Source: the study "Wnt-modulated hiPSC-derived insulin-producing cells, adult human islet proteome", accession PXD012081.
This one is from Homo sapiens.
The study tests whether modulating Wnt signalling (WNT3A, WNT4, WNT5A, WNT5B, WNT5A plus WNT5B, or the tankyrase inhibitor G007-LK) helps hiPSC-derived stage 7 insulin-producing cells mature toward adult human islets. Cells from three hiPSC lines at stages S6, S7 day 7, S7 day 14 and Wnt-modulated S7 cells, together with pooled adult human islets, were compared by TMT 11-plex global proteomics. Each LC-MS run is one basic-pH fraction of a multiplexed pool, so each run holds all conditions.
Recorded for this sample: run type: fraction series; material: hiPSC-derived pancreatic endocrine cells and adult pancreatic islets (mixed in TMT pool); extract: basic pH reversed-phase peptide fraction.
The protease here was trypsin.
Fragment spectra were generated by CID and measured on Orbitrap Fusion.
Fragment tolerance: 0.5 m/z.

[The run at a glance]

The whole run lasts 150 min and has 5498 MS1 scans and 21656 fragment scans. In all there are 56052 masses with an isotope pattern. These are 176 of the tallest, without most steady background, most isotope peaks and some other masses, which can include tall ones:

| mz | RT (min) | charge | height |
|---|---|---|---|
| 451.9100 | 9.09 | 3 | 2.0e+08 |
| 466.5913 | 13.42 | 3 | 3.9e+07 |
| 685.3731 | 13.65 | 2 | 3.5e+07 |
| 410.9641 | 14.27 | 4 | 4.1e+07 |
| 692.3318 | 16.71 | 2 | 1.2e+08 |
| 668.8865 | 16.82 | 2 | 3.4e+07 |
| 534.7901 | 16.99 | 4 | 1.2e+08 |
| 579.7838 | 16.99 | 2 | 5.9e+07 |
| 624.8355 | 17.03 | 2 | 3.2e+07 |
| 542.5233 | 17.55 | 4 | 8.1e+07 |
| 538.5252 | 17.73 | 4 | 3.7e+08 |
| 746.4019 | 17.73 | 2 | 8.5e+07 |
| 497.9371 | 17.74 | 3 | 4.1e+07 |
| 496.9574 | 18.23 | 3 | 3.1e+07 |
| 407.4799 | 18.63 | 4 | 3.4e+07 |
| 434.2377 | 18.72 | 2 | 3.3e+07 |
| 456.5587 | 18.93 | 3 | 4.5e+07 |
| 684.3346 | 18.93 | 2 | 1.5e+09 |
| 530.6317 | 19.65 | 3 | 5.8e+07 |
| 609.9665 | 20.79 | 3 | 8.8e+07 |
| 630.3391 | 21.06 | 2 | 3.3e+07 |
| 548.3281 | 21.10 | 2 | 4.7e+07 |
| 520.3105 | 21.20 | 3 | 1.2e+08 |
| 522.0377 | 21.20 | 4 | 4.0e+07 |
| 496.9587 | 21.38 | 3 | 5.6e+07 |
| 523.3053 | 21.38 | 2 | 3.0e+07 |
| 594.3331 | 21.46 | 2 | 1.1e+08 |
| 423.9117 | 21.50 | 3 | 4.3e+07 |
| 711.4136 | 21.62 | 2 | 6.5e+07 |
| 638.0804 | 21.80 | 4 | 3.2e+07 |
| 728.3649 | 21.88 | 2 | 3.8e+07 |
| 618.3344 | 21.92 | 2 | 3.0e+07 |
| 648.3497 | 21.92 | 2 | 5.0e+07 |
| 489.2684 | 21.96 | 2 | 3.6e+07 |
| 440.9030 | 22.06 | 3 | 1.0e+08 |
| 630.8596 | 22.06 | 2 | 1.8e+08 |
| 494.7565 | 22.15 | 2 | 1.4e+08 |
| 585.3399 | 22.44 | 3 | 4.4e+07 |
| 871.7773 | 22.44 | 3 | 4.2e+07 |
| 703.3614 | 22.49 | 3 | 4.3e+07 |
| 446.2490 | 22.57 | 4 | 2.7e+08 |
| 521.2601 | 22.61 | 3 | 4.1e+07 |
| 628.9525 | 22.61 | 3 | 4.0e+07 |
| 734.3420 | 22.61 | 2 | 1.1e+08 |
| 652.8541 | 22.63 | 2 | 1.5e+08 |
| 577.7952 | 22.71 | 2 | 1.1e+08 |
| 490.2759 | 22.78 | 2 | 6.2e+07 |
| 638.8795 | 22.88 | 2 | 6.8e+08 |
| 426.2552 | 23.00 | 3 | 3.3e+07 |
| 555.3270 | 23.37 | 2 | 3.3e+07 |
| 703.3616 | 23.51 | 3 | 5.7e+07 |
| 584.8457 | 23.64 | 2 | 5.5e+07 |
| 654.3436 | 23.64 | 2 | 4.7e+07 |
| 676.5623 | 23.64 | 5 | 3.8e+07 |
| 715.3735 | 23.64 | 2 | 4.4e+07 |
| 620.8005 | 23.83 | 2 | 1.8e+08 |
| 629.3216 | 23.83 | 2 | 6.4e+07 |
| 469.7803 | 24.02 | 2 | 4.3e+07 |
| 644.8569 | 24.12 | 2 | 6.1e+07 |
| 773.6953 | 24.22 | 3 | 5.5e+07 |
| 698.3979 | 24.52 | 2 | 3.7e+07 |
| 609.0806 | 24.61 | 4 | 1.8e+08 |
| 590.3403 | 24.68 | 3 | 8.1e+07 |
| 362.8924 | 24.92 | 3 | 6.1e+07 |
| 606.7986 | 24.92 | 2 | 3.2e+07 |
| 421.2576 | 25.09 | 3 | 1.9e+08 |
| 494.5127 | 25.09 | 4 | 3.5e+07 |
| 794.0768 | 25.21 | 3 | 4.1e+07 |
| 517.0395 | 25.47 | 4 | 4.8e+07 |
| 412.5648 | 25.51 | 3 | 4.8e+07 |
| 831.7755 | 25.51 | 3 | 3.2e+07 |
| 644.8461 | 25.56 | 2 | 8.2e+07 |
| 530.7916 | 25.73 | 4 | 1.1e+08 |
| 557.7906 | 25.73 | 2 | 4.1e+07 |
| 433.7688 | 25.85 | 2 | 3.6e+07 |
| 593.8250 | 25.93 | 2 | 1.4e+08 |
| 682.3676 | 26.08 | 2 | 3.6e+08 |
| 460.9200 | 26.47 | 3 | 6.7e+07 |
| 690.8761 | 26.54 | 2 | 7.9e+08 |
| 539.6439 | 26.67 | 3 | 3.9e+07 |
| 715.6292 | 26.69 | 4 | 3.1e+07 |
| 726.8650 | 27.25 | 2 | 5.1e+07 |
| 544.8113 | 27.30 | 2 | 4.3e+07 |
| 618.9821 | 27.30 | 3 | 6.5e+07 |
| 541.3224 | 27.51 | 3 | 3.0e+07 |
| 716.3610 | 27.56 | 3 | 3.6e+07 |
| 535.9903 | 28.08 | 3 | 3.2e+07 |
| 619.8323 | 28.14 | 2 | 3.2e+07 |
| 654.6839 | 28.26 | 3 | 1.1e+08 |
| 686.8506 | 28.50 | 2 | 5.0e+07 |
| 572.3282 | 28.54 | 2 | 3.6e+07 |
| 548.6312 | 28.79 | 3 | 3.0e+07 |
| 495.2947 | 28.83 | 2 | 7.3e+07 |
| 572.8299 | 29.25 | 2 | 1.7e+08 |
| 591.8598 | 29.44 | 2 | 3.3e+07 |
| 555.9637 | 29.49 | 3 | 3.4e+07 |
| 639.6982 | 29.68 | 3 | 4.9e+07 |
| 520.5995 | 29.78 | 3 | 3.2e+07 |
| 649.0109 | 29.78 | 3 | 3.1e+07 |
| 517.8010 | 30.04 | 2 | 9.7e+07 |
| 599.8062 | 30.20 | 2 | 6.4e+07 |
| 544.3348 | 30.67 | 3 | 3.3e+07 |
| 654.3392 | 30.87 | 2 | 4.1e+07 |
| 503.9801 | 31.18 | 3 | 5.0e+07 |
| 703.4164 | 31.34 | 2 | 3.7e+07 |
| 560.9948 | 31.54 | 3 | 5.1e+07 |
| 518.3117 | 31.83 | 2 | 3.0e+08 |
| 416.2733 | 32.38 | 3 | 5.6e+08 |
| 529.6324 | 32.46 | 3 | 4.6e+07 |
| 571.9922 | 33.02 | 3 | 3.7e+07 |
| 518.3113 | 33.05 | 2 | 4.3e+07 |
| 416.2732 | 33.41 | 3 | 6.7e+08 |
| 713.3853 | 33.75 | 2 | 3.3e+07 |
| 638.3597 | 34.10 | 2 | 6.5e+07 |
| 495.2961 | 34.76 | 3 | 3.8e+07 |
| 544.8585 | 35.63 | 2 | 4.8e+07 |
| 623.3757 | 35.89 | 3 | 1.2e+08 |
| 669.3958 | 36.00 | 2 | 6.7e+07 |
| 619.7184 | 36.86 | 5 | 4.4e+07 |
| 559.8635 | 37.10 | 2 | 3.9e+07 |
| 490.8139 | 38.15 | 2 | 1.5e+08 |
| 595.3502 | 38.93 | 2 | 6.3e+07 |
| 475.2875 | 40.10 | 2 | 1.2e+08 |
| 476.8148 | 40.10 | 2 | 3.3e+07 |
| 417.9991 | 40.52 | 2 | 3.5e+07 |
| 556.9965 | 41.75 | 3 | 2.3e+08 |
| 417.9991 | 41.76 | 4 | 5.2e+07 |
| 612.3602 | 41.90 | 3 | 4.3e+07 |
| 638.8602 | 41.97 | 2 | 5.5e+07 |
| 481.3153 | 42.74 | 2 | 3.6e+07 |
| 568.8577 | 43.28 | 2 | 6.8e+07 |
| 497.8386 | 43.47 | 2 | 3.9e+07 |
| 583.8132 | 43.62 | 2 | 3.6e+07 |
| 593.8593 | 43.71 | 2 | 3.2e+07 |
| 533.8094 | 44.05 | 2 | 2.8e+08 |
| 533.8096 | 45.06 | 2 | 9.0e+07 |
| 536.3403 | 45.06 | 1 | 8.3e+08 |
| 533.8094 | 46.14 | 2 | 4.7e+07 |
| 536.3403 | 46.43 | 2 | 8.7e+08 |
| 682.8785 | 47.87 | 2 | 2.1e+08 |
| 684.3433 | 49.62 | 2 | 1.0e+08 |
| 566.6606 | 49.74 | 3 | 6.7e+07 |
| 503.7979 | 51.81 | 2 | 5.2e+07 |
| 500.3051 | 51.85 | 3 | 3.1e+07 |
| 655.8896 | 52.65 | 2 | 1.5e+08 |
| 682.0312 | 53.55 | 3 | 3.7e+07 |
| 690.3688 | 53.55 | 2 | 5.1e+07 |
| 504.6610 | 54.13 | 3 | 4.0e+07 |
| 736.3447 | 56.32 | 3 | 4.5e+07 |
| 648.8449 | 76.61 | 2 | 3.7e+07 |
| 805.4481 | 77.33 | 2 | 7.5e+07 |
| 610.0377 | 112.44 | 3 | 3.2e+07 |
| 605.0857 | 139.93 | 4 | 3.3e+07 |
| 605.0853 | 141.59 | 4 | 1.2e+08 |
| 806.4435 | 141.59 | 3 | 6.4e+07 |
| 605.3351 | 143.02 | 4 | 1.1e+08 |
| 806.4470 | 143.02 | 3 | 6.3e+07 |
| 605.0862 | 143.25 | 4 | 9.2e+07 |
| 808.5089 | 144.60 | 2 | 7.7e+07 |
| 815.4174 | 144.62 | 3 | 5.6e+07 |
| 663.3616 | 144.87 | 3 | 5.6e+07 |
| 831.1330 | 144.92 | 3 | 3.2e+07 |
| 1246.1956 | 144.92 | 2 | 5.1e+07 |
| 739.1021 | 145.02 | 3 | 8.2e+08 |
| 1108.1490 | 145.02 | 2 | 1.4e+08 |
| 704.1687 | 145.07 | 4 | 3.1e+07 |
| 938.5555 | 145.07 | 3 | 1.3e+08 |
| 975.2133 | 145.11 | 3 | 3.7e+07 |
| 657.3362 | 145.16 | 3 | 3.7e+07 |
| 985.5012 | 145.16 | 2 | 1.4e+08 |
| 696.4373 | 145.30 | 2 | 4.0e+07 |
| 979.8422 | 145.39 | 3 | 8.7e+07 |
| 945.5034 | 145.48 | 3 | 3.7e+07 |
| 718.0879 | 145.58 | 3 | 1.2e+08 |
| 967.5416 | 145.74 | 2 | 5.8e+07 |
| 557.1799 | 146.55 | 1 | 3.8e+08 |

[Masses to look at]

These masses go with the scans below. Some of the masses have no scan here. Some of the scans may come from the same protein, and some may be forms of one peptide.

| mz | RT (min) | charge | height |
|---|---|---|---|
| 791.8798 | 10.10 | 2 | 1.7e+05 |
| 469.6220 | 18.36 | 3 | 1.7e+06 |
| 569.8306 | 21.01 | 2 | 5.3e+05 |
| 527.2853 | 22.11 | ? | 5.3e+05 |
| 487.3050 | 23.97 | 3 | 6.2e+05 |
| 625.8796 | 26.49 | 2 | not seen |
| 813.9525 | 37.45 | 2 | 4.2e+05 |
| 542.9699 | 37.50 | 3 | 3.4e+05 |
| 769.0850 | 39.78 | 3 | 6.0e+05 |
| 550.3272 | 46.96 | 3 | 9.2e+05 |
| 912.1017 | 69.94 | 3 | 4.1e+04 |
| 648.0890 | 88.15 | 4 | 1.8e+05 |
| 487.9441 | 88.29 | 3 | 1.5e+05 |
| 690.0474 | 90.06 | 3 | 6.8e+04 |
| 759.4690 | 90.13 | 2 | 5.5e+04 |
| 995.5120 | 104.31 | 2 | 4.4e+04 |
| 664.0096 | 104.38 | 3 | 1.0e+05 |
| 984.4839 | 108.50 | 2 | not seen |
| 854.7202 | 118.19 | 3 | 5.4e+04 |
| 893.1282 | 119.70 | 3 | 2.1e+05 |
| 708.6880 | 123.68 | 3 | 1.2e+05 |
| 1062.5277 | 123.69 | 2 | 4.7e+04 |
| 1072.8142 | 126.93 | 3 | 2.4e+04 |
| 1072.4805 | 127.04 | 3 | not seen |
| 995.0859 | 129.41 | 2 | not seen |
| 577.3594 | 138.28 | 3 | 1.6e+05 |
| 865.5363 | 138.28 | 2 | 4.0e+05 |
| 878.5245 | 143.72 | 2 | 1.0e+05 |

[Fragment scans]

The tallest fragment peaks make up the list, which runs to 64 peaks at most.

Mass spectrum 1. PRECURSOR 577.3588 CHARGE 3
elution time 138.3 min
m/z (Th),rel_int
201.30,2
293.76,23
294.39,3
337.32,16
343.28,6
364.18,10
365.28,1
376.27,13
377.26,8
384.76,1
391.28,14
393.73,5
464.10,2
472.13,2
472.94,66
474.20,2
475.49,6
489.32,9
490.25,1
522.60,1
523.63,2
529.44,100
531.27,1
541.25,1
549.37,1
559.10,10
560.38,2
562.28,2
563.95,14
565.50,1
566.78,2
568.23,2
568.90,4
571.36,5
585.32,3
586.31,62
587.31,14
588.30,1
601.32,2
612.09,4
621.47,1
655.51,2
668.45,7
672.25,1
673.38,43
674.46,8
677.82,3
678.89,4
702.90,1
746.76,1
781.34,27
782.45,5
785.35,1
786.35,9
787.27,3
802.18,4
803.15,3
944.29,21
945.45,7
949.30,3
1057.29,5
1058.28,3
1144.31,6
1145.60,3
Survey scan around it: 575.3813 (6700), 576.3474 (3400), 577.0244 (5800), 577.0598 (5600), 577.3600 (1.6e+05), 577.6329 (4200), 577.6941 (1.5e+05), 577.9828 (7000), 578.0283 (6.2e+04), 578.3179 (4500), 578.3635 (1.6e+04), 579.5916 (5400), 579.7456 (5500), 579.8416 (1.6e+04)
Candidate sequences:
#1 (+229.16)-IPGGNIYISPLK(+229.16) (firm, 99%)
Protein: Retinoblastoma-associated protein (RB1, P06400)
Identified fragments: y3++ at 293.76 | y4++ at 337.32 | b1 at 343.28 | y1 at 376.27 | b6++ at 391.28 | y5++ at 393.73 | b7++ at 472.94 | y6++ at 475.49 | y2 at 489.32 | y2 13C at 490.25 | b8++ at 529.44 | b9-H2O++ at 563.95 | parent-H2O+++ at 571.36 | y3 at 586.31 | y3 13C at 587.31 | b5 at 668.45 | y4 at 673.38 | y4 13C at 674.46 | b11++ at 677.82 | b6 at 781.34 | b6 13C at 782.45 | y5 at 786.35 | y5 13C at 787.27 | b7 at 944.29 | b7 13C at 945.45

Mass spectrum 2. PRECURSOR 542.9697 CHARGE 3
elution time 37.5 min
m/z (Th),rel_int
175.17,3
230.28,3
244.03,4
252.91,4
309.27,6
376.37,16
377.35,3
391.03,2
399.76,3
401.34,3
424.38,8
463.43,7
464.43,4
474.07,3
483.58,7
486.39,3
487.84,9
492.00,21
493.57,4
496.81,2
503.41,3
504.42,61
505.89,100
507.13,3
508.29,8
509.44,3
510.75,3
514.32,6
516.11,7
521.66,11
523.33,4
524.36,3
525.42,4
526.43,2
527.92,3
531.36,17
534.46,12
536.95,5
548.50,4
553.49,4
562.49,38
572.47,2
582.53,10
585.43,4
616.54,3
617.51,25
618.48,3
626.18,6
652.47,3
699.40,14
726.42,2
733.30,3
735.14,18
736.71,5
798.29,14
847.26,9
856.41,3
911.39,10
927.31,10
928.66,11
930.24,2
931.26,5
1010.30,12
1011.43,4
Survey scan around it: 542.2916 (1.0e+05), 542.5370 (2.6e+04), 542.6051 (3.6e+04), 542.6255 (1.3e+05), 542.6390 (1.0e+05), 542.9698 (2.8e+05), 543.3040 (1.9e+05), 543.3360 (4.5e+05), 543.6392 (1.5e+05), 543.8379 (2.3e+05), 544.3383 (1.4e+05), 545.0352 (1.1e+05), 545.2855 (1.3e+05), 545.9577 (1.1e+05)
Candidate sequences:
#1 (+229.16)-VQEM(+15.99)NYIQK(+229.16) (firm, 99%)
Protein: Long-chain-fatty-acid--CoA ligase 4 (ACSL4, O60488)
Identified fragments: y3++ at 309.27 | y1 at 376.37 | y1 13C at 377.35 | b5++ at 424.38 | y2-H2O at 486.39 | y2 at 504.42 | b6++ at 505.89 | y6++ at 521.66 | b7++ at 562.49 | y3 at 617.51 | y3 13C at 618.48

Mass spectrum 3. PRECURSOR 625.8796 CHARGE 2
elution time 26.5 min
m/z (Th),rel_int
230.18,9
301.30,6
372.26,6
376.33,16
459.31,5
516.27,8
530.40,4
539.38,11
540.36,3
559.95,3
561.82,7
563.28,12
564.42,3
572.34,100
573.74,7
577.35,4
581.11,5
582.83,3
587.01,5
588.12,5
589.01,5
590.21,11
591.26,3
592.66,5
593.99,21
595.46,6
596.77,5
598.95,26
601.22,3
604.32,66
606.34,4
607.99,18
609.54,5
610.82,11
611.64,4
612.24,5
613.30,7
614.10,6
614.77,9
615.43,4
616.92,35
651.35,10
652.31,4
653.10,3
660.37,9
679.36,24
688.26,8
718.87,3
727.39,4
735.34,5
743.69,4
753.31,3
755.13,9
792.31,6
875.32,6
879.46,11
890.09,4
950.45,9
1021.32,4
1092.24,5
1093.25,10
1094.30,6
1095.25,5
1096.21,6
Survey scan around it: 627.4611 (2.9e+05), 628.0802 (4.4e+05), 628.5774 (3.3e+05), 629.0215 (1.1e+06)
Candidate sequences:
#1 (+229.16)-AASGYPVK(+229.16) (firm, 99%)
Protein: Valine--tRNA ligase (VARS1, P26640)
Identified fragments: b1 at 301.30 | b2 at 372.26 | y1 at 376.33 | b3 at 459.31 | b4 at 516.27 | y3 at 572.34 | parent-H2O++ at 616.92 | a5 at 651.35 | b5 at 679.36 | y4 at 735.34 | y6 at 879.46 | y7 at 950.45

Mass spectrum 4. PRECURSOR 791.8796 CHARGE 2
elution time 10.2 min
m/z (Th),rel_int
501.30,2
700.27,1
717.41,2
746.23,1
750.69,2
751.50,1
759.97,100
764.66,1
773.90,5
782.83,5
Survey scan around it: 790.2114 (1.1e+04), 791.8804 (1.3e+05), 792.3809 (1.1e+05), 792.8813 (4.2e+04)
Candidate sequences:
#1 (+229.16)-AAEQAGC(+57.02)M(+15.99)VSASR (tentative, 60%)
#2 other (tentative, 40%)
Protein: Peroxisomal leader peptide-processing protease (TYSND1, Q2T9J0), if the peptide is right
Identified fragments: parent-H2O++ at 782.83

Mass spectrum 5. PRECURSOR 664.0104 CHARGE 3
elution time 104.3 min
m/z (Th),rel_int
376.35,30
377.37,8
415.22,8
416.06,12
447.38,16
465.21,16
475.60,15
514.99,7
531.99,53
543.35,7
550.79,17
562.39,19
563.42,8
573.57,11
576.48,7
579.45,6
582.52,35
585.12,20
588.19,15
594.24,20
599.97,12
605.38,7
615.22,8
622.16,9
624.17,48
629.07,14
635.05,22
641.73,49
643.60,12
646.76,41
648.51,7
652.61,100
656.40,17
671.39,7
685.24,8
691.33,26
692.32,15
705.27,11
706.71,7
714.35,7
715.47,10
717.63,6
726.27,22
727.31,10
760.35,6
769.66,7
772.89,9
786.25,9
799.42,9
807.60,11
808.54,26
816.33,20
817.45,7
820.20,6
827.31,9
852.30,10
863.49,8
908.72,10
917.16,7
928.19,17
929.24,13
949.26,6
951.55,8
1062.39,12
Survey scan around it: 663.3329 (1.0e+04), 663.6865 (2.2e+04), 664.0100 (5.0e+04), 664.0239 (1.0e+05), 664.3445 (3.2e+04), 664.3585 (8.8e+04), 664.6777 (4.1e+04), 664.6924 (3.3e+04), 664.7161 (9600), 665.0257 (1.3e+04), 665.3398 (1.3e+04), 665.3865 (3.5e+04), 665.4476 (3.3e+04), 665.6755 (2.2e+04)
Candidate sequences:
#1 (+229.16)-TAPTGEYLTTGSFM(+15.99)IR (good, 90%)
Protein: Ribosome quality control complex subunit NEMF (NEMF, O60524)
Identified fragments: y8++ at 465.21 | b8++ at 531.99 | b9++ at 582.52 | b11-H2O++ at 652.61 | y6 at 726.27 | y6 13C at 727.31 | y7 at 827.31 | b15++ at 908.72 | y8 at 928.19 | b7 at 949.26 | b8 at 1062.39

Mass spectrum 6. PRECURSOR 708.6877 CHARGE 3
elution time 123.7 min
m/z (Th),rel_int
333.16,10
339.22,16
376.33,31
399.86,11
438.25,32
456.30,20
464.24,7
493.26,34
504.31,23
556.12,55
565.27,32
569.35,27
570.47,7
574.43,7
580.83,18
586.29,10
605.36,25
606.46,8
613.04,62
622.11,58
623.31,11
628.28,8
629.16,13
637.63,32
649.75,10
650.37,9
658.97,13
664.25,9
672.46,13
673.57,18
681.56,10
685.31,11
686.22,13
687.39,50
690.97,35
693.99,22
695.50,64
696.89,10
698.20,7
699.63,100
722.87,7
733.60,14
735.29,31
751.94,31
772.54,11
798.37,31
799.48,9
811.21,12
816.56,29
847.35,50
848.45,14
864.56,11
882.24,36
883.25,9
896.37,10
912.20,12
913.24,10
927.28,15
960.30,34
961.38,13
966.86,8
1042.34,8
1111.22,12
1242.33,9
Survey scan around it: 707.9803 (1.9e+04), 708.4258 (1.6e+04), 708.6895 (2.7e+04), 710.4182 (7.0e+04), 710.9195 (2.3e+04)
Candidate sequences:
#1 (+229.16)-ENLLVEDSLM(+15.99)IEC(+57.02)SAR (firm, 99%)
Protein: Heat shock 70 kDa protein 14 (HSPA14, Q0VDF9)
Identified fragments: y3 at 333.16 | b6++ at 464.24 | y4 at 493.26 | b8++ at 565.27 | b3 at 586.29 | b9-H2O++ at 613.04 | y5 at 622.11 | y5 13C at 623.31 | y11++ at 664.25 | b10++ at 695.50 | y6 at 735.29 | b11++ at 751.94 | b5 at 798.37 | b5 13C at 799.48 | b12++ at 816.56 | y7 at 882.24 | b13++ at 896.37 | b6 at 927.28 | b7 at 1042.34

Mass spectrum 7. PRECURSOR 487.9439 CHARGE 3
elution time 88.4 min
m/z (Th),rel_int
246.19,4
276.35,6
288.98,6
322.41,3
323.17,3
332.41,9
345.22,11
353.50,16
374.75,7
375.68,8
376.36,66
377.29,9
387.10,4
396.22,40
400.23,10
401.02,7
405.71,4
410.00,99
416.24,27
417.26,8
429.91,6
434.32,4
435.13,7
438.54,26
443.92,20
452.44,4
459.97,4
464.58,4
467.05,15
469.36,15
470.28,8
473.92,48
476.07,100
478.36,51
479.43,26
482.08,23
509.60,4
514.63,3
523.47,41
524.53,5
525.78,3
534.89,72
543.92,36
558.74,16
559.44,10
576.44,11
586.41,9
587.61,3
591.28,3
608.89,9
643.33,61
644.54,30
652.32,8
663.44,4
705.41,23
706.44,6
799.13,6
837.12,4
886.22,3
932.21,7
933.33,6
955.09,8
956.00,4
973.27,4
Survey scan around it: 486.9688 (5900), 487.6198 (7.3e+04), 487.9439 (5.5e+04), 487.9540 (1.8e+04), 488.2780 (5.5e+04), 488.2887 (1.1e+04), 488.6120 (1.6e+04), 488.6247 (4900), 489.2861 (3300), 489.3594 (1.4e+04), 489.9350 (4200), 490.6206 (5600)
Candidate sequences:
#1 (+229.16)-DIADLEEAK(+229.16) (fair, 65%)
#2 (+229.16)-QYMFSSLK(+229.16) (speculative, 10%)
#3 other (speculative, 25%)
More than one sequence is compatible with the scan.
Protein: Katanin p60 ATPase-containing subunit A-like 1 (KATNAL1, Q9BW62), if the peptide is right
Identified fragments under the best match: b1 at 345.22 | y4++ at 353.50 | y1 at 376.36 | y1 13C at 377.29 | y5++ at 410.00 | b6++ at 443.92 | parent-H2O+++ at 482.08 | b8-H2O++ at 534.89 | b8++ at 543.92 | y8++ or y3-NH3 at 559.44 | y3 at 576.44 | y4 at 705.41 | y4 13C at 706.44

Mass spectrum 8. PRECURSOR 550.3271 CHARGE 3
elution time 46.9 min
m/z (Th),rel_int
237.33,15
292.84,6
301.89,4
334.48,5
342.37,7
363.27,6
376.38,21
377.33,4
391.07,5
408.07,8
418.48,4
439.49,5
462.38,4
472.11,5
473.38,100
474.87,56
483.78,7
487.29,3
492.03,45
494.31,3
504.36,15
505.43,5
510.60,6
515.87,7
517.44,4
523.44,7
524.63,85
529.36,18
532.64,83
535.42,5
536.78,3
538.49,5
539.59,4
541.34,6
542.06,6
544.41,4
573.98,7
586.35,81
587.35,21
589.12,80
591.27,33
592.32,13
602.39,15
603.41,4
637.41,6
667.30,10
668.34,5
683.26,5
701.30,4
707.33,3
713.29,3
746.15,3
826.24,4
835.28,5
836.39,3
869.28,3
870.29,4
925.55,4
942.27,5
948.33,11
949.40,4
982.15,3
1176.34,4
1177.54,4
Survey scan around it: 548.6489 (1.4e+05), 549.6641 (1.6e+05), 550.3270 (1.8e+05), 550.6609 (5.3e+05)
Candidate sequences:
#1 (+229.16)-EQVPPPAVEPK(+229.16) (firm, 99%)
Protein: Transmembrane protein 214 (TMEM214, Q6NUQ4)
Identified fragments: y2++ at 237.33 | y1 at 376.38 | y1 13C at 377.33 | y2 at 473.38 | b7++ at 474.87 | y7++ at 483.78 | b2 at 487.29 | b8++ at 524.63 | y8++ at 532.64 | b3 at 586.35 | b3 13C at 587.35 | b9++ at 589.12 | y3 at 602.39 | y3 13C at 603.41

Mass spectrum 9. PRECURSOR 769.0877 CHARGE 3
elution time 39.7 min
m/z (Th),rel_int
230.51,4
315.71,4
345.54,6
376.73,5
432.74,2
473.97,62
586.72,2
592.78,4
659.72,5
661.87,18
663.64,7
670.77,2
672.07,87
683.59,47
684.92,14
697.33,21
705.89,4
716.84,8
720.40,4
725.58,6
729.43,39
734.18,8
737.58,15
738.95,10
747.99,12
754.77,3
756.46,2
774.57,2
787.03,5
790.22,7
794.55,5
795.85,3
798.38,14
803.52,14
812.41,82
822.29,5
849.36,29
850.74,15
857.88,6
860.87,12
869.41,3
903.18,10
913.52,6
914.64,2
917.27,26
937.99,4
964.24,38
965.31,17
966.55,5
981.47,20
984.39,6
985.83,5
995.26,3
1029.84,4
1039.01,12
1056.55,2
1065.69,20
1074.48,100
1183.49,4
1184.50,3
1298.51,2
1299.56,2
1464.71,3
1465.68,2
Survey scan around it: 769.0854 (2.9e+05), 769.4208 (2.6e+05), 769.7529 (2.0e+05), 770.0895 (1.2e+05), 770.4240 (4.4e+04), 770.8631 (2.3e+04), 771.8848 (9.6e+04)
Candidate sequences: unidentified

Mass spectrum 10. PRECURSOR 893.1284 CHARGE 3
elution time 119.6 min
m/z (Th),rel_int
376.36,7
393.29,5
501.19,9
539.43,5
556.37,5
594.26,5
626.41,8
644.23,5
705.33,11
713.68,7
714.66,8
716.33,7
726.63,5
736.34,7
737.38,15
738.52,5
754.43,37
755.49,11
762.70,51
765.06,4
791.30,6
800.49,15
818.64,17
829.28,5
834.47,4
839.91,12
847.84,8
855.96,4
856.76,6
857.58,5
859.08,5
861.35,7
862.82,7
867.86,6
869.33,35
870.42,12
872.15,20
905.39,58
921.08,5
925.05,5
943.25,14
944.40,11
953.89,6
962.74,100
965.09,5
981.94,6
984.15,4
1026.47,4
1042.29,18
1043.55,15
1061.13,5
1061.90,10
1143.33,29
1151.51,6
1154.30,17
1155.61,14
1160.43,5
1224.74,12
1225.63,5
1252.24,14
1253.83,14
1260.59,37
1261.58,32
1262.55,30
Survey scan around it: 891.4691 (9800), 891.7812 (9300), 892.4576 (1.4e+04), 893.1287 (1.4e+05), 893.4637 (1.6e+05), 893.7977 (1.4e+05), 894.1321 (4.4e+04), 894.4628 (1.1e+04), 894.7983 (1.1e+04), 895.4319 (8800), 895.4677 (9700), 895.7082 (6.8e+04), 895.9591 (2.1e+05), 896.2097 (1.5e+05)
Candidate sequences:
#1 (+229.16)-YYC(+57.02)LNVPLRDGIDDQSYK(+229.16) (firm, 99%)
Protein: Histone deacetylase 3 (HDAC3, O15379)
Identified fragments: y3 or y9-H2O++ at 626.41 | b3 at 716.33 | y4 at 754.43 | y4 13C at 755.49 | b10++ or y17+++ at 762.70 | y12++ at 818.64 | b4 at 829.28 | b12++ at 847.84 | y13++ at 867.86 | y5 at 869.33 | y5 13C at 870.42 | b13++ at 905.39 | b5 at 943.25 | b14++ at 962.74 | y6 at 984.15 | b15++ at 1026.47 | b6 at 1042.29 | y16++ at 1061.90 | b17++ at 1151.51 | y8 at 1154.30

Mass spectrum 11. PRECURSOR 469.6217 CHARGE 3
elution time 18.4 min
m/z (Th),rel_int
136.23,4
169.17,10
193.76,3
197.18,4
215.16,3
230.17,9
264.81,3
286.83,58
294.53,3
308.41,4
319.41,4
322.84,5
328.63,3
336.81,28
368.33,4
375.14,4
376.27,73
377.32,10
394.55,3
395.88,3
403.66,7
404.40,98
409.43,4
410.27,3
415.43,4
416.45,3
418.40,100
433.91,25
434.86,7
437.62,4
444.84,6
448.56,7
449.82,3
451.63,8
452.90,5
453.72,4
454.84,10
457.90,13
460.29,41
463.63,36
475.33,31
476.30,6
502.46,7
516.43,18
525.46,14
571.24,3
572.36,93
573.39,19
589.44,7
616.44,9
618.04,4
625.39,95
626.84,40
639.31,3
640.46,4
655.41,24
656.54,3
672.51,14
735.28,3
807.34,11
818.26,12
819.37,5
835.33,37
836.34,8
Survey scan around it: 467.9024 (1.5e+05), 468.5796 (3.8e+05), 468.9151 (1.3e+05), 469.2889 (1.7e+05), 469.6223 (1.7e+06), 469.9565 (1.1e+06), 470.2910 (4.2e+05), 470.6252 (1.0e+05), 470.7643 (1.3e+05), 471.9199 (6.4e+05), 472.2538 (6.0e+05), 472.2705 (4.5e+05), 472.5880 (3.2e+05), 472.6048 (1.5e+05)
Against scan 3, the neutral mass is about 156.10 Da heavier. The peaks in common include that scan's y1 and y3. Shifted by that mass: scan 3's b4 to 672.51 (b5 here), b5 to 835.33 (b6 here).
Candidate sequences:
#1 (+229.16)-RAASGYPVK(+229.16) (firm, 99%)
Protein: Valine--tRNA ligase (VARS1, P26640)
Identified fragments: y3++ at 286.83 | b5++ at 336.81 | y4++ at 368.33 | y1 at 376.27 | y1 13C at 377.32 | b6++ at 418.40 | b7-H2O++ at 457.90 | parent-H2O+++ at 463.63 | y2 at 475.33 | y2 13C at 476.30 | b8++ at 516.43 | y3 at 572.36 | y3 13C at 573.39 | b5-NH3 at 655.41 | b5-NH3 13C at 656.54 | b5 at 672.51 | b6 at 835.33 | b6 13C at 836.34

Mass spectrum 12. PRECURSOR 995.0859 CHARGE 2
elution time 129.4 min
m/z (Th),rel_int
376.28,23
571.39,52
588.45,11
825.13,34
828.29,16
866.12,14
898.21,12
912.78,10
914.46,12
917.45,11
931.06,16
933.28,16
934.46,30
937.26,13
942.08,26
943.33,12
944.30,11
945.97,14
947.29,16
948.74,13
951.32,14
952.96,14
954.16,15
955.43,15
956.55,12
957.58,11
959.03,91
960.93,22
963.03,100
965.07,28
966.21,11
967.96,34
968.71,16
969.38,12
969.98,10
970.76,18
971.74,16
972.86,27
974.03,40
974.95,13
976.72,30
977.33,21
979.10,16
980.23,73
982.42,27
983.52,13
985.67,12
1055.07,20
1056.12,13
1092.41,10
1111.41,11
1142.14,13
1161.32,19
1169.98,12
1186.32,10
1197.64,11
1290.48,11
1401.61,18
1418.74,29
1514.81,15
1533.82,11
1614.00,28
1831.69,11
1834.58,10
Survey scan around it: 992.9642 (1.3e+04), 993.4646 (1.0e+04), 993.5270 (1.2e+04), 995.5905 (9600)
Candidate sequences:
#1 (+229.16)-ILDQENLSSTALVK(+229.16) (firm, 99%)
Protein: Actin filament-associated protein 1-like 2 (AFAP1L2, Q8N4X5)
Identified fragments: y1 at 376.28 | b3 at 571.39 | y3 at 588.45 | b5 at 828.29 | a6 at 914.46 | y7-NH3 at 917.45 | y7 at 934.46 | y10 at 1290.48 | b11 at 1401.61 | y11 at 1418.74 | b12 at 1514.81 | y12 at 1533.82 | b13 at 1614.00

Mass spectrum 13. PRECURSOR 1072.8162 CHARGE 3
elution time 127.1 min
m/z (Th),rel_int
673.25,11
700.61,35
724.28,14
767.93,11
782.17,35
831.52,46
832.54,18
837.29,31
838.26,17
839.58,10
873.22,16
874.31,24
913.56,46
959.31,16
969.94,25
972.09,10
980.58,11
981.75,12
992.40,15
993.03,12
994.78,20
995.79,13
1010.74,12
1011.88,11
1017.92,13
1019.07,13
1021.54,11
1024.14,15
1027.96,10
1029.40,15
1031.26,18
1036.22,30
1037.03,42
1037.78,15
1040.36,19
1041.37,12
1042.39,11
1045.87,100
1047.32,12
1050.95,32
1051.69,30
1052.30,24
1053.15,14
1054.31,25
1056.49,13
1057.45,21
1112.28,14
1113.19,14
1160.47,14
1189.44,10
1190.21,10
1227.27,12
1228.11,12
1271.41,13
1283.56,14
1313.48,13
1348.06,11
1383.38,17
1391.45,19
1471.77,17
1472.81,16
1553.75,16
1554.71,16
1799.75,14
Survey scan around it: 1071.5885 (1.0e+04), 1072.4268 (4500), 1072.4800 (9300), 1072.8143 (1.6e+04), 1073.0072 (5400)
Candidate sequences:
#1 (+229.16)-EDLHLPSTNYYVYYDTDMDQAM(+15.99)ER as its M+2 isotope (speculative, 35%)
#2 (+229.16)-EDLHLPSTNYYVYYDTDM(+15.99)DQAMER as its M+2 isotope (speculative, 35%)
#3 (+229.16)-EDLHLPSTN(+0.98)YYVYYDTDMDQAM(+15.99)ER as its M+1 isotope (speculative, 25%)
Protein: All-trans-retinol 13,14-reductase (RETSAT, Q6NUM9)
Identified fragments under the best match: b10++ at 700.61 | b4 at 724.28 | b11++ at 782.17 | b12++ at 831.52 | b5 at 837.29 | b5 13C at 838.26 | b14++ at 994.78 | b7 at 1021.54 | y16++ at 1047.32 | b15++ at 1052.30 | y9 at 1112.28 | b17++ at 1160.47 | y19++ at 1189.44 | y10 at 1227.27 | b19++ at 1283.56 | y12 at 1553.75 | y12 13C at 1554.71

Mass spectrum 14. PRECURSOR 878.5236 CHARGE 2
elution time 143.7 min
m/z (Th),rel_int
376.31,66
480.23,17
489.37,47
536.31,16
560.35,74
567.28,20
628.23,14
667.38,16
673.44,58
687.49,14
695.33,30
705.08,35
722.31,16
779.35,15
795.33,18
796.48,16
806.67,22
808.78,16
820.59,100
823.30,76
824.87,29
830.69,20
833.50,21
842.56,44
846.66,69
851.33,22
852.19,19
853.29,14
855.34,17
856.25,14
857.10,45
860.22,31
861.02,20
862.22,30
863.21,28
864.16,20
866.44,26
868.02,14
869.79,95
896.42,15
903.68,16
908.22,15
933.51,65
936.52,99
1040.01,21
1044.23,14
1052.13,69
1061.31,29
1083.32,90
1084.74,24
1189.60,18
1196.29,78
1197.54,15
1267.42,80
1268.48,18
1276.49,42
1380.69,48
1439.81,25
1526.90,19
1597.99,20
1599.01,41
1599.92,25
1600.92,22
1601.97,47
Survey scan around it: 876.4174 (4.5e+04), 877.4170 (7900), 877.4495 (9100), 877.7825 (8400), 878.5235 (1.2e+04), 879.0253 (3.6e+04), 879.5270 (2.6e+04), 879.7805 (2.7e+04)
Candidate sequences:
#1 (+229.16)-SYSQQLFLALK(+229.16) (firm, 99%)
Protein: Serine/threonine-protein kinase PRP4 homolog (PRP4K, Q13523)
Identified fragments: y1 at 376.31 | b2 at 480.23 | y2 at 489.37 | y3 at 560.35 | b3 at 567.28 | a4 at 667.38 | y4 at 673.44 | b4 at 695.33 | a5 at 795.33 | y5 at 820.59 | b5 at 823.30 | parent-H2O++ at 869.79 | y6 at 933.51 | b6 at 936.52 | b7 at 1083.32 | y8 at 1189.60 | b9 at 1267.42 | b9 13C at 1268.48 | y9 at 1276.49 | b10 at 1380.69 | y10 at 1439.81

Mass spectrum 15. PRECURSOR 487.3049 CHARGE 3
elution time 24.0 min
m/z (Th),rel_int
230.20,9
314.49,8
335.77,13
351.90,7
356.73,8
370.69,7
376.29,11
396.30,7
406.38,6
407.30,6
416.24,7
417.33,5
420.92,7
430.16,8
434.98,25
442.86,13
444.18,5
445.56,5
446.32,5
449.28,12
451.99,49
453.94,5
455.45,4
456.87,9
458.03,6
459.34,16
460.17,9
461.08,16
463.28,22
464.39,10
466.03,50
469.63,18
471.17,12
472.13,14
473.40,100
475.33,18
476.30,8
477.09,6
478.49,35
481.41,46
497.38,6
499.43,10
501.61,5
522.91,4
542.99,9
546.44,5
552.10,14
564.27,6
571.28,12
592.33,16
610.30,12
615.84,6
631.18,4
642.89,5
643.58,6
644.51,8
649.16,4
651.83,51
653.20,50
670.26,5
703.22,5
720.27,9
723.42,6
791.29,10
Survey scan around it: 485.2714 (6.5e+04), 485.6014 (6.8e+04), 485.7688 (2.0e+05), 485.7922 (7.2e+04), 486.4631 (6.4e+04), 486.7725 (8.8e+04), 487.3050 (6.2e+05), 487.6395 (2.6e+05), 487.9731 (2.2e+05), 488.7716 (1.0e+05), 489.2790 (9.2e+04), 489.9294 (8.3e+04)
Candidate sequences:
#1 (+229.16)-RQLIQESK(+229.16) (firm, 99%)
Protein: Protein Red (IK, Q13123)
Identified fragments: b4++ at 370.69 | y1 at 376.29 | b5++ at 434.98 | y2 at 463.28 | parent-H2O+++ at 481.41 | b6++ at 499.43 | b7++ at 542.99 | y3 at 592.33 | b3-NH3 at 610.30 | y4 at 720.27

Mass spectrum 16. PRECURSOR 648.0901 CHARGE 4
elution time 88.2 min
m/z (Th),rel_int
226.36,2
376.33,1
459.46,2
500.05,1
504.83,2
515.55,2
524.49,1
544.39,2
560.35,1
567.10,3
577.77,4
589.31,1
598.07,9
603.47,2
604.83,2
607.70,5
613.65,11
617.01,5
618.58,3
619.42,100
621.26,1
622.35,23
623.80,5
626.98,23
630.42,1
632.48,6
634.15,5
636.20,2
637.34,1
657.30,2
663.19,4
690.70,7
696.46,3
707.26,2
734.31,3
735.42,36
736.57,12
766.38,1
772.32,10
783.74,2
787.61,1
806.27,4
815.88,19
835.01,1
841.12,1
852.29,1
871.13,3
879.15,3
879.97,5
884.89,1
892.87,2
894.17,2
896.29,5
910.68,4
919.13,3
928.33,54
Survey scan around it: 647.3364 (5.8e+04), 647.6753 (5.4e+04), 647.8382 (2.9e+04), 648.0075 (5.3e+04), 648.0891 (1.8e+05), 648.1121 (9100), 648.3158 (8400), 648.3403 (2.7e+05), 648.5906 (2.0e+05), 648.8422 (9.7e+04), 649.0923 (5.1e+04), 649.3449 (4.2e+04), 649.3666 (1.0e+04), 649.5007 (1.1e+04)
Candidate sequences:
#1 (+229.16)-AGTYLPQSYLIHEHM(+15.99)VITDR (firm, 99%)
Protein: Integral membrane protein 2B (ITM2B, Q9Y287)
Identified fragments: b3 at 459.46 | y15+++ at 619.42 | b4 at 622.35 | b5 at 735.42 | b5 13C at 736.57 | y12++ at 772.32 | y13++ at 815.88 | y15++ at 928.33

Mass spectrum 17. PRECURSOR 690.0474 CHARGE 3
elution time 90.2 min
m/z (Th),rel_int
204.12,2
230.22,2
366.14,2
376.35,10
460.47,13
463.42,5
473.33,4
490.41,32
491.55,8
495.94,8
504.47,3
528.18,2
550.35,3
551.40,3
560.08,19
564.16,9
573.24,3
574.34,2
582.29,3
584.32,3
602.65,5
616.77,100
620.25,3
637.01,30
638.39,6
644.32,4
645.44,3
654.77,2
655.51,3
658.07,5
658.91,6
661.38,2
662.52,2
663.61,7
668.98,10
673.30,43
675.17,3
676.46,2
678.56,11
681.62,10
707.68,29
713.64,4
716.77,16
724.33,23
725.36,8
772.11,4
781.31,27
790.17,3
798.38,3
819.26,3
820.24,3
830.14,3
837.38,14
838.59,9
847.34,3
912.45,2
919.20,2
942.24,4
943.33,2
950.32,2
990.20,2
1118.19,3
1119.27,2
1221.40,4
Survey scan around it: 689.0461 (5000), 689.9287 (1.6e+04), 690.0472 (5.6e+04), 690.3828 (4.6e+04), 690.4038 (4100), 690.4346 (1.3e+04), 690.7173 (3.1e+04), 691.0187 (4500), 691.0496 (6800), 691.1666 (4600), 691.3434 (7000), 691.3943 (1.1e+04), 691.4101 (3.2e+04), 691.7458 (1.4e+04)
Candidate sequences:
#1 (+229.16)-GNTAAQM(+15.99)AQILSFNK(+229.16) (firm, 99%)
Protein: Serpin B6 (SERPINB6, P35237)
Identified fragments: y1 at 376.35 | b7++ at 460.47 | y2 at 490.41 | y2 13C at 491.55 | b8++ at 495.94 | b9++ at 560.08 | b4 at 573.24 | b10++ at 616.77 | y3-NH3 at 620.25 | y3 at 637.01 | b5 at 644.32 | b11++ at 673.30 | b12++ at 716.77 | y4 at 724.33 | y4 13C at 725.36 | b13-H2O++ or b13-NH3++ at 781.31 | y5 at 837.38

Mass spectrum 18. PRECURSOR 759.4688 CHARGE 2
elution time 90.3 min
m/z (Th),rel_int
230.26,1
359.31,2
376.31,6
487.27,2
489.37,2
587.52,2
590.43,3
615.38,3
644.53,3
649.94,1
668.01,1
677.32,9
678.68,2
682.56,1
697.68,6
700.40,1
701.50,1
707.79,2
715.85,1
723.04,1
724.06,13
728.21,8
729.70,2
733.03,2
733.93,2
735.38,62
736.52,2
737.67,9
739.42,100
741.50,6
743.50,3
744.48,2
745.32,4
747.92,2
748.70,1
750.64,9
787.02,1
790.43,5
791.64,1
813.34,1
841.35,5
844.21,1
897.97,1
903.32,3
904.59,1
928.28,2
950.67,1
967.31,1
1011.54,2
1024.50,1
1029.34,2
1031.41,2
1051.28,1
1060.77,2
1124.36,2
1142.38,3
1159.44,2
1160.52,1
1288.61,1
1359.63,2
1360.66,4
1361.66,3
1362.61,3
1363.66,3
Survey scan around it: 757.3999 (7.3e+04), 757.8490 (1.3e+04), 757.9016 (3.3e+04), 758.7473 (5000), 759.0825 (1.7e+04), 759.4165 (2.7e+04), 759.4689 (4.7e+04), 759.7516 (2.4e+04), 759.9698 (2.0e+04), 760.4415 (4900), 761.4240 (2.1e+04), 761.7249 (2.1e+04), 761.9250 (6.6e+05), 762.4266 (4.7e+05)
Candidate sequences:
#1 (+229.16)-EQQLLSTLK(+229.16) (firm, 99%)
Protein: Chromosome-associated kinesin KIF4A (KIF4A, O95239)
Identified fragments: y1 at 376.31 | b2 at 487.27 | y2 at 489.37 | y3 at 590.43 | b3 at 615.38 | y4 at 677.32 | b4 at 728.21 | parent-H2O++ at 750.64 | y5 at 790.43 | b5 at 841.35 | y6 at 903.32 | b7-H2O at 1011.54 | y7 at 1031.41 | y8 at 1159.44 | y8 13C at 1160.52

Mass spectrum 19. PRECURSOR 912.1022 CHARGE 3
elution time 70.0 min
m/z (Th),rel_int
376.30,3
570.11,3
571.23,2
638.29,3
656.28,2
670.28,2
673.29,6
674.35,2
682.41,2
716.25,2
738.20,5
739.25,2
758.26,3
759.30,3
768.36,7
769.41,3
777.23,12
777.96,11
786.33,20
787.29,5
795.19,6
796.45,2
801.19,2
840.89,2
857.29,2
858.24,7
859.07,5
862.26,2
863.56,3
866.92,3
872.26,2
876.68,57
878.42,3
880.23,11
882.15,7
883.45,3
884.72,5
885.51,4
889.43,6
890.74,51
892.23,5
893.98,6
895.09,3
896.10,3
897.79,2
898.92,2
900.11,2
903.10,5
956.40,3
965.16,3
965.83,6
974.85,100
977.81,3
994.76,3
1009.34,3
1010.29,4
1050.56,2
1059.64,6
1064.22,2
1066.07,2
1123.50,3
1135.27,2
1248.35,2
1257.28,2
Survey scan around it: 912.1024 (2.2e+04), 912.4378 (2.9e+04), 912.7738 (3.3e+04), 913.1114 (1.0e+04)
Candidate sequences: no reliable match

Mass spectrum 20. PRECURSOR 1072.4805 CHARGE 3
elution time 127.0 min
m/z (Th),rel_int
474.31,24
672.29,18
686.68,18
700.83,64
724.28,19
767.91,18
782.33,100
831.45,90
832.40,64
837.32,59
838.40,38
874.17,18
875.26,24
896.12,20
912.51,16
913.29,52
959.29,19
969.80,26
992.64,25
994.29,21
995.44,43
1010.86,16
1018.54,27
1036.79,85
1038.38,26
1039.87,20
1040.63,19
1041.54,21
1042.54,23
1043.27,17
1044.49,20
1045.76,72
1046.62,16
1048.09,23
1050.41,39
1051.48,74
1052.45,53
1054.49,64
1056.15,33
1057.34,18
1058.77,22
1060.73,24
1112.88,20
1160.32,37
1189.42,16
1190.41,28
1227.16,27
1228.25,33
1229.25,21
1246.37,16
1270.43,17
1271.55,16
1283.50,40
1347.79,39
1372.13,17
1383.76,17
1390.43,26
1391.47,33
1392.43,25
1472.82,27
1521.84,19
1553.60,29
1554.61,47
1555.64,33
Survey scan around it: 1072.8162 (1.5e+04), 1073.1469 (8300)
Candidate sequences:
#1 (+229.16)-EDLHLPSTN(+0.98)YYVYYDTDMDQAM(+15.99)ER (tentative, 45%)
#2 (+229.16)-EDLHLPSTNYYVYYDTDMDQAM(+15.99)ER as its M+1 isotope (speculative, 30%)
#3 (+229.16)-EDLHLPSTNYYVYYDTDM(+15.99)DQAMER as its M+1 isotope (speculative, 15%)
Protein: All-trans-retinol 13,14-reductase (RETSAT, Q6NUM9)
Identified fragments under the best match: b2 at 474.31 | b10++ at 700.83 | b4 at 724.28 | b11++ at 782.33 | b5 at 837.32 | b5 13C at 838.40 | y7 at 896.12 | b13++ at 913.29 | b14++ at 995.44 | b17++ at 1160.32 | y19++ at 1190.41 | y20++ at 1246.37 | b19++ at 1283.50 | b20++ at 1347.79 | y11 at 1390.43 | y12 at 1553.60

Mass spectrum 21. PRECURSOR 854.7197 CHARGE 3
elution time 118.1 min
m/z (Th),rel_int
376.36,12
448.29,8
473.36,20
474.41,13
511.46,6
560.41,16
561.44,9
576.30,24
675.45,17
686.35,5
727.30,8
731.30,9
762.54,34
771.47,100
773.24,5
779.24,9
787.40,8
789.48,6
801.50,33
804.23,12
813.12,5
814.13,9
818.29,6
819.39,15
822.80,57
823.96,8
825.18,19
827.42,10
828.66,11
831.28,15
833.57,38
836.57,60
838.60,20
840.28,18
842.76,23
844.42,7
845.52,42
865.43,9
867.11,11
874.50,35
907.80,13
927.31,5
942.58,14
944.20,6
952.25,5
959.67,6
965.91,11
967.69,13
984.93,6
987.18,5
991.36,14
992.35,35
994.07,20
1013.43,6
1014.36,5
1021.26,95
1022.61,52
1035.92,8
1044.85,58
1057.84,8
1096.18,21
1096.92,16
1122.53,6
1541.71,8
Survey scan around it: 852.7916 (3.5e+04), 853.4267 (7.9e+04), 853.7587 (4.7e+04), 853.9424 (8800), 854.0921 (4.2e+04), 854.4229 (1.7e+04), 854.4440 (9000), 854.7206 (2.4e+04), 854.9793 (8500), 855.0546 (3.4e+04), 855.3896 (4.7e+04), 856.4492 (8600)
Candidate sequences:
#1 (+229.16)-YGNYFFPGTGDM(+15.99)YEVGAESGR (good, 90%)
Protein: Histone deacetylase 3 (HDAC3, O15379)
Identified fragments: y4 at 448.29 | b6++ at 511.46 | y6 at 576.30 | y7 at 675.45 | b4 at 727.30 | y15-H2O++ at 762.54 | y15++ at 771.47 | y8-NH3 at 787.40 | b12-H2O++ at 789.48 | y8 at 804.23 | b5 at 874.50 | y9 at 967.69 | b15-H2O++ at 984.93 | b15++ at 994.07 | b16-H2O++ at 1013.43 | b16++ at 1022.61 | b17++ at 1057.84 | b18++ at 1122.53 | y15 at 1541.71

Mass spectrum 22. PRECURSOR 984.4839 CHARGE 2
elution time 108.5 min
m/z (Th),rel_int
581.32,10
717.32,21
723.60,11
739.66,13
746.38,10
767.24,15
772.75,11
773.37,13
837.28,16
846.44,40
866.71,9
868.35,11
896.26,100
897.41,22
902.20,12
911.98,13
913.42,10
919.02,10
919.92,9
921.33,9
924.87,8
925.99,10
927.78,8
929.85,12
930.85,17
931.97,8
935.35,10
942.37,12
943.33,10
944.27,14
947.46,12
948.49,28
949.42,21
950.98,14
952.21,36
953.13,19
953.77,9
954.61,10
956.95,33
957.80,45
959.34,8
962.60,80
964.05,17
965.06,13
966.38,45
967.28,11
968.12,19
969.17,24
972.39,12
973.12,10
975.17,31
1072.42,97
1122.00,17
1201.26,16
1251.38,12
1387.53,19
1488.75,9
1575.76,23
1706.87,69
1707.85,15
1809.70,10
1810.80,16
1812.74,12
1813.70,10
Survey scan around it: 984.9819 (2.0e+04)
Candidate sequences:
#1 (+229.16)-YSTWEPEENILDSR (firm, 99%)
Protein: Chromobox protein homolog 6 (CBX6, O95503)
Identified fragments: b3 at 581.32 | y6 at 717.32 | b4 at 767.24 | y7 at 846.44 | a5 at 868.35 | b5 at 896.26 | b5 13C at 897.41 | y9 at 1072.42 | y10 at 1201.26 | b8 at 1251.38 | y11 at 1387.53 | y12 at 1488.75 | y13 at 1575.76 | b12 at 1706.87 | b12 13C at 1707.85

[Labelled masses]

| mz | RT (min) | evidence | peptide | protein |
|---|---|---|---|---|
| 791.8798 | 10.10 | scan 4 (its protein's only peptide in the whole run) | (+229.16)-AAEQAGC(+57.02)M(+15.99)VSASR (uncertain) | TYSND1, if the peptide is right (rests on one peptide) |
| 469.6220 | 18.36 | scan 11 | (+229.16)-RAASGYPVK(+229.16) | VARS1 |
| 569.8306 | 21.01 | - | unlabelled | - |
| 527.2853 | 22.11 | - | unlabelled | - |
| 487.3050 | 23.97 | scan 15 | (+229.16)-RQLIQESK(+229.16) | IK |
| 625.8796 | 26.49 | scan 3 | (+229.16)-AASGYPVK(+229.16) | VARS1 |
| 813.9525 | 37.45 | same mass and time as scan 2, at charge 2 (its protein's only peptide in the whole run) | (+229.16)-VQEM(+15.99)NYIQK(+229.16) | ACSL4 (rests on one peptide) |
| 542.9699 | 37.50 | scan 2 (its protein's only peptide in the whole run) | (+229.16)-VQEM(+15.99)NYIQK(+229.16) | ACSL4 (rests on one peptide) |
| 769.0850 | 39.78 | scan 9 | unlabelled | - |
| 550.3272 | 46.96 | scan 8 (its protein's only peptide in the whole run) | (+229.16)-EQVPPPAVEPK(+229.16) | TMEM214 (rests on one peptide) |
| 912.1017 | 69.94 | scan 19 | unlabelled | - |
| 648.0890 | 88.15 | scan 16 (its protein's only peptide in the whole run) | (+229.16)-AGTYLPQSYLIHEHM(+15.99)VITDR | ITM2B (rests on one peptide) |
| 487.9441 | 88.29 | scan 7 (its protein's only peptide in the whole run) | (+229.16)-DIADLEEAK(+229.16) (uncertain) | KATNAL1, if the peptide is right (rests on one peptide) |
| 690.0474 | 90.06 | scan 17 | (+229.16)-GNTAAQM(+15.99)AQILSFNK(+229.16) | SERPINB6 |
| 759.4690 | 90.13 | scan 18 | (+229.16)-EQQLLSTLK(+229.16) | KIF4A |
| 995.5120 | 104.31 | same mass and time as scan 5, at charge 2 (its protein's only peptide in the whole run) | (+229.16)-TAPTGEYLTTGSFM(+15.99)IR | NEMF (rests on one peptide) |
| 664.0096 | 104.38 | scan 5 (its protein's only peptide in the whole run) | (+229.16)-TAPTGEYLTTGSFM(+15.99)IR | NEMF (rests on one peptide) |
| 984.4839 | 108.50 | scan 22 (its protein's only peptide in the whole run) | (+229.16)-YSTWEPEENILDSR | CBX6 (rests on one peptide) |
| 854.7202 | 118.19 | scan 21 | (+229.16)-YGNYFFPGTGDM(+15.99)YEVGAESGR | HDAC3 |
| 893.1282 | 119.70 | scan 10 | (+229.16)-YYC(+57.02)LNVPLRDGIDDQSYK(+229.16) | HDAC3 |
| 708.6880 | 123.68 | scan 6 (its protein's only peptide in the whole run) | (+229.16)-ENLLVEDSLM(+15.99)IEC(+57.02)SAR | HSPA14 (rests on one peptide) |
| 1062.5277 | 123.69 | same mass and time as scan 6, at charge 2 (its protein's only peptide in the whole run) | (+229.16)-ENLLVEDSLM(+15.99)IEC(+57.02)SAR | HSPA14 (rests on one peptide) |
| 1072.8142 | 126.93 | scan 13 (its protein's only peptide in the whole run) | (+229.16)-EDLHLPSTNYYVYYDTDMDQAM(+15.99)ER as its M+2 isotope (modification uncertain) | RETSAT (rests on one peptide) |
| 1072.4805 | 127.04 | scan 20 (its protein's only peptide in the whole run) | (+229.16)-EDLHLPSTN(+0.98)YYVYYDTDMDQAM(+15.99)ER (modification uncertain) | RETSAT (rests on one peptide) |
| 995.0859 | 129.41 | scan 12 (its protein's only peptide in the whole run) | (+229.16)-ILDQENLSSTALVK(+229.16) | AFAP1L2 (rests on one peptide) |
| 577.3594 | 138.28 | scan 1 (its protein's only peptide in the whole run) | (+229.16)-IPGGNIYISPLK(+229.16) | RB1 (rests on one peptide) |
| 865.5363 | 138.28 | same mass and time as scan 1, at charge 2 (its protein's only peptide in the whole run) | (+229.16)-IPGGNIYISPLK(+229.16) | RB1 (rests on one peptide) |
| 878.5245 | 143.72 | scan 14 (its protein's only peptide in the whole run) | (+229.16)-SYSQQLFLALK(+229.16) | PRP4K (rests on one peptide) |

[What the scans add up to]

- Scans 3 and 11: 2 peptides of Valine--tRNA ligase (VARS1, P26640). These scans cover residues 1222-1230 of its 1264 residues.
- Scans 10 and 21: 2 peptides of Histone deacetylase 3 (HDAC3, O15379). These scans cover residues 195-233 of its 428 residues.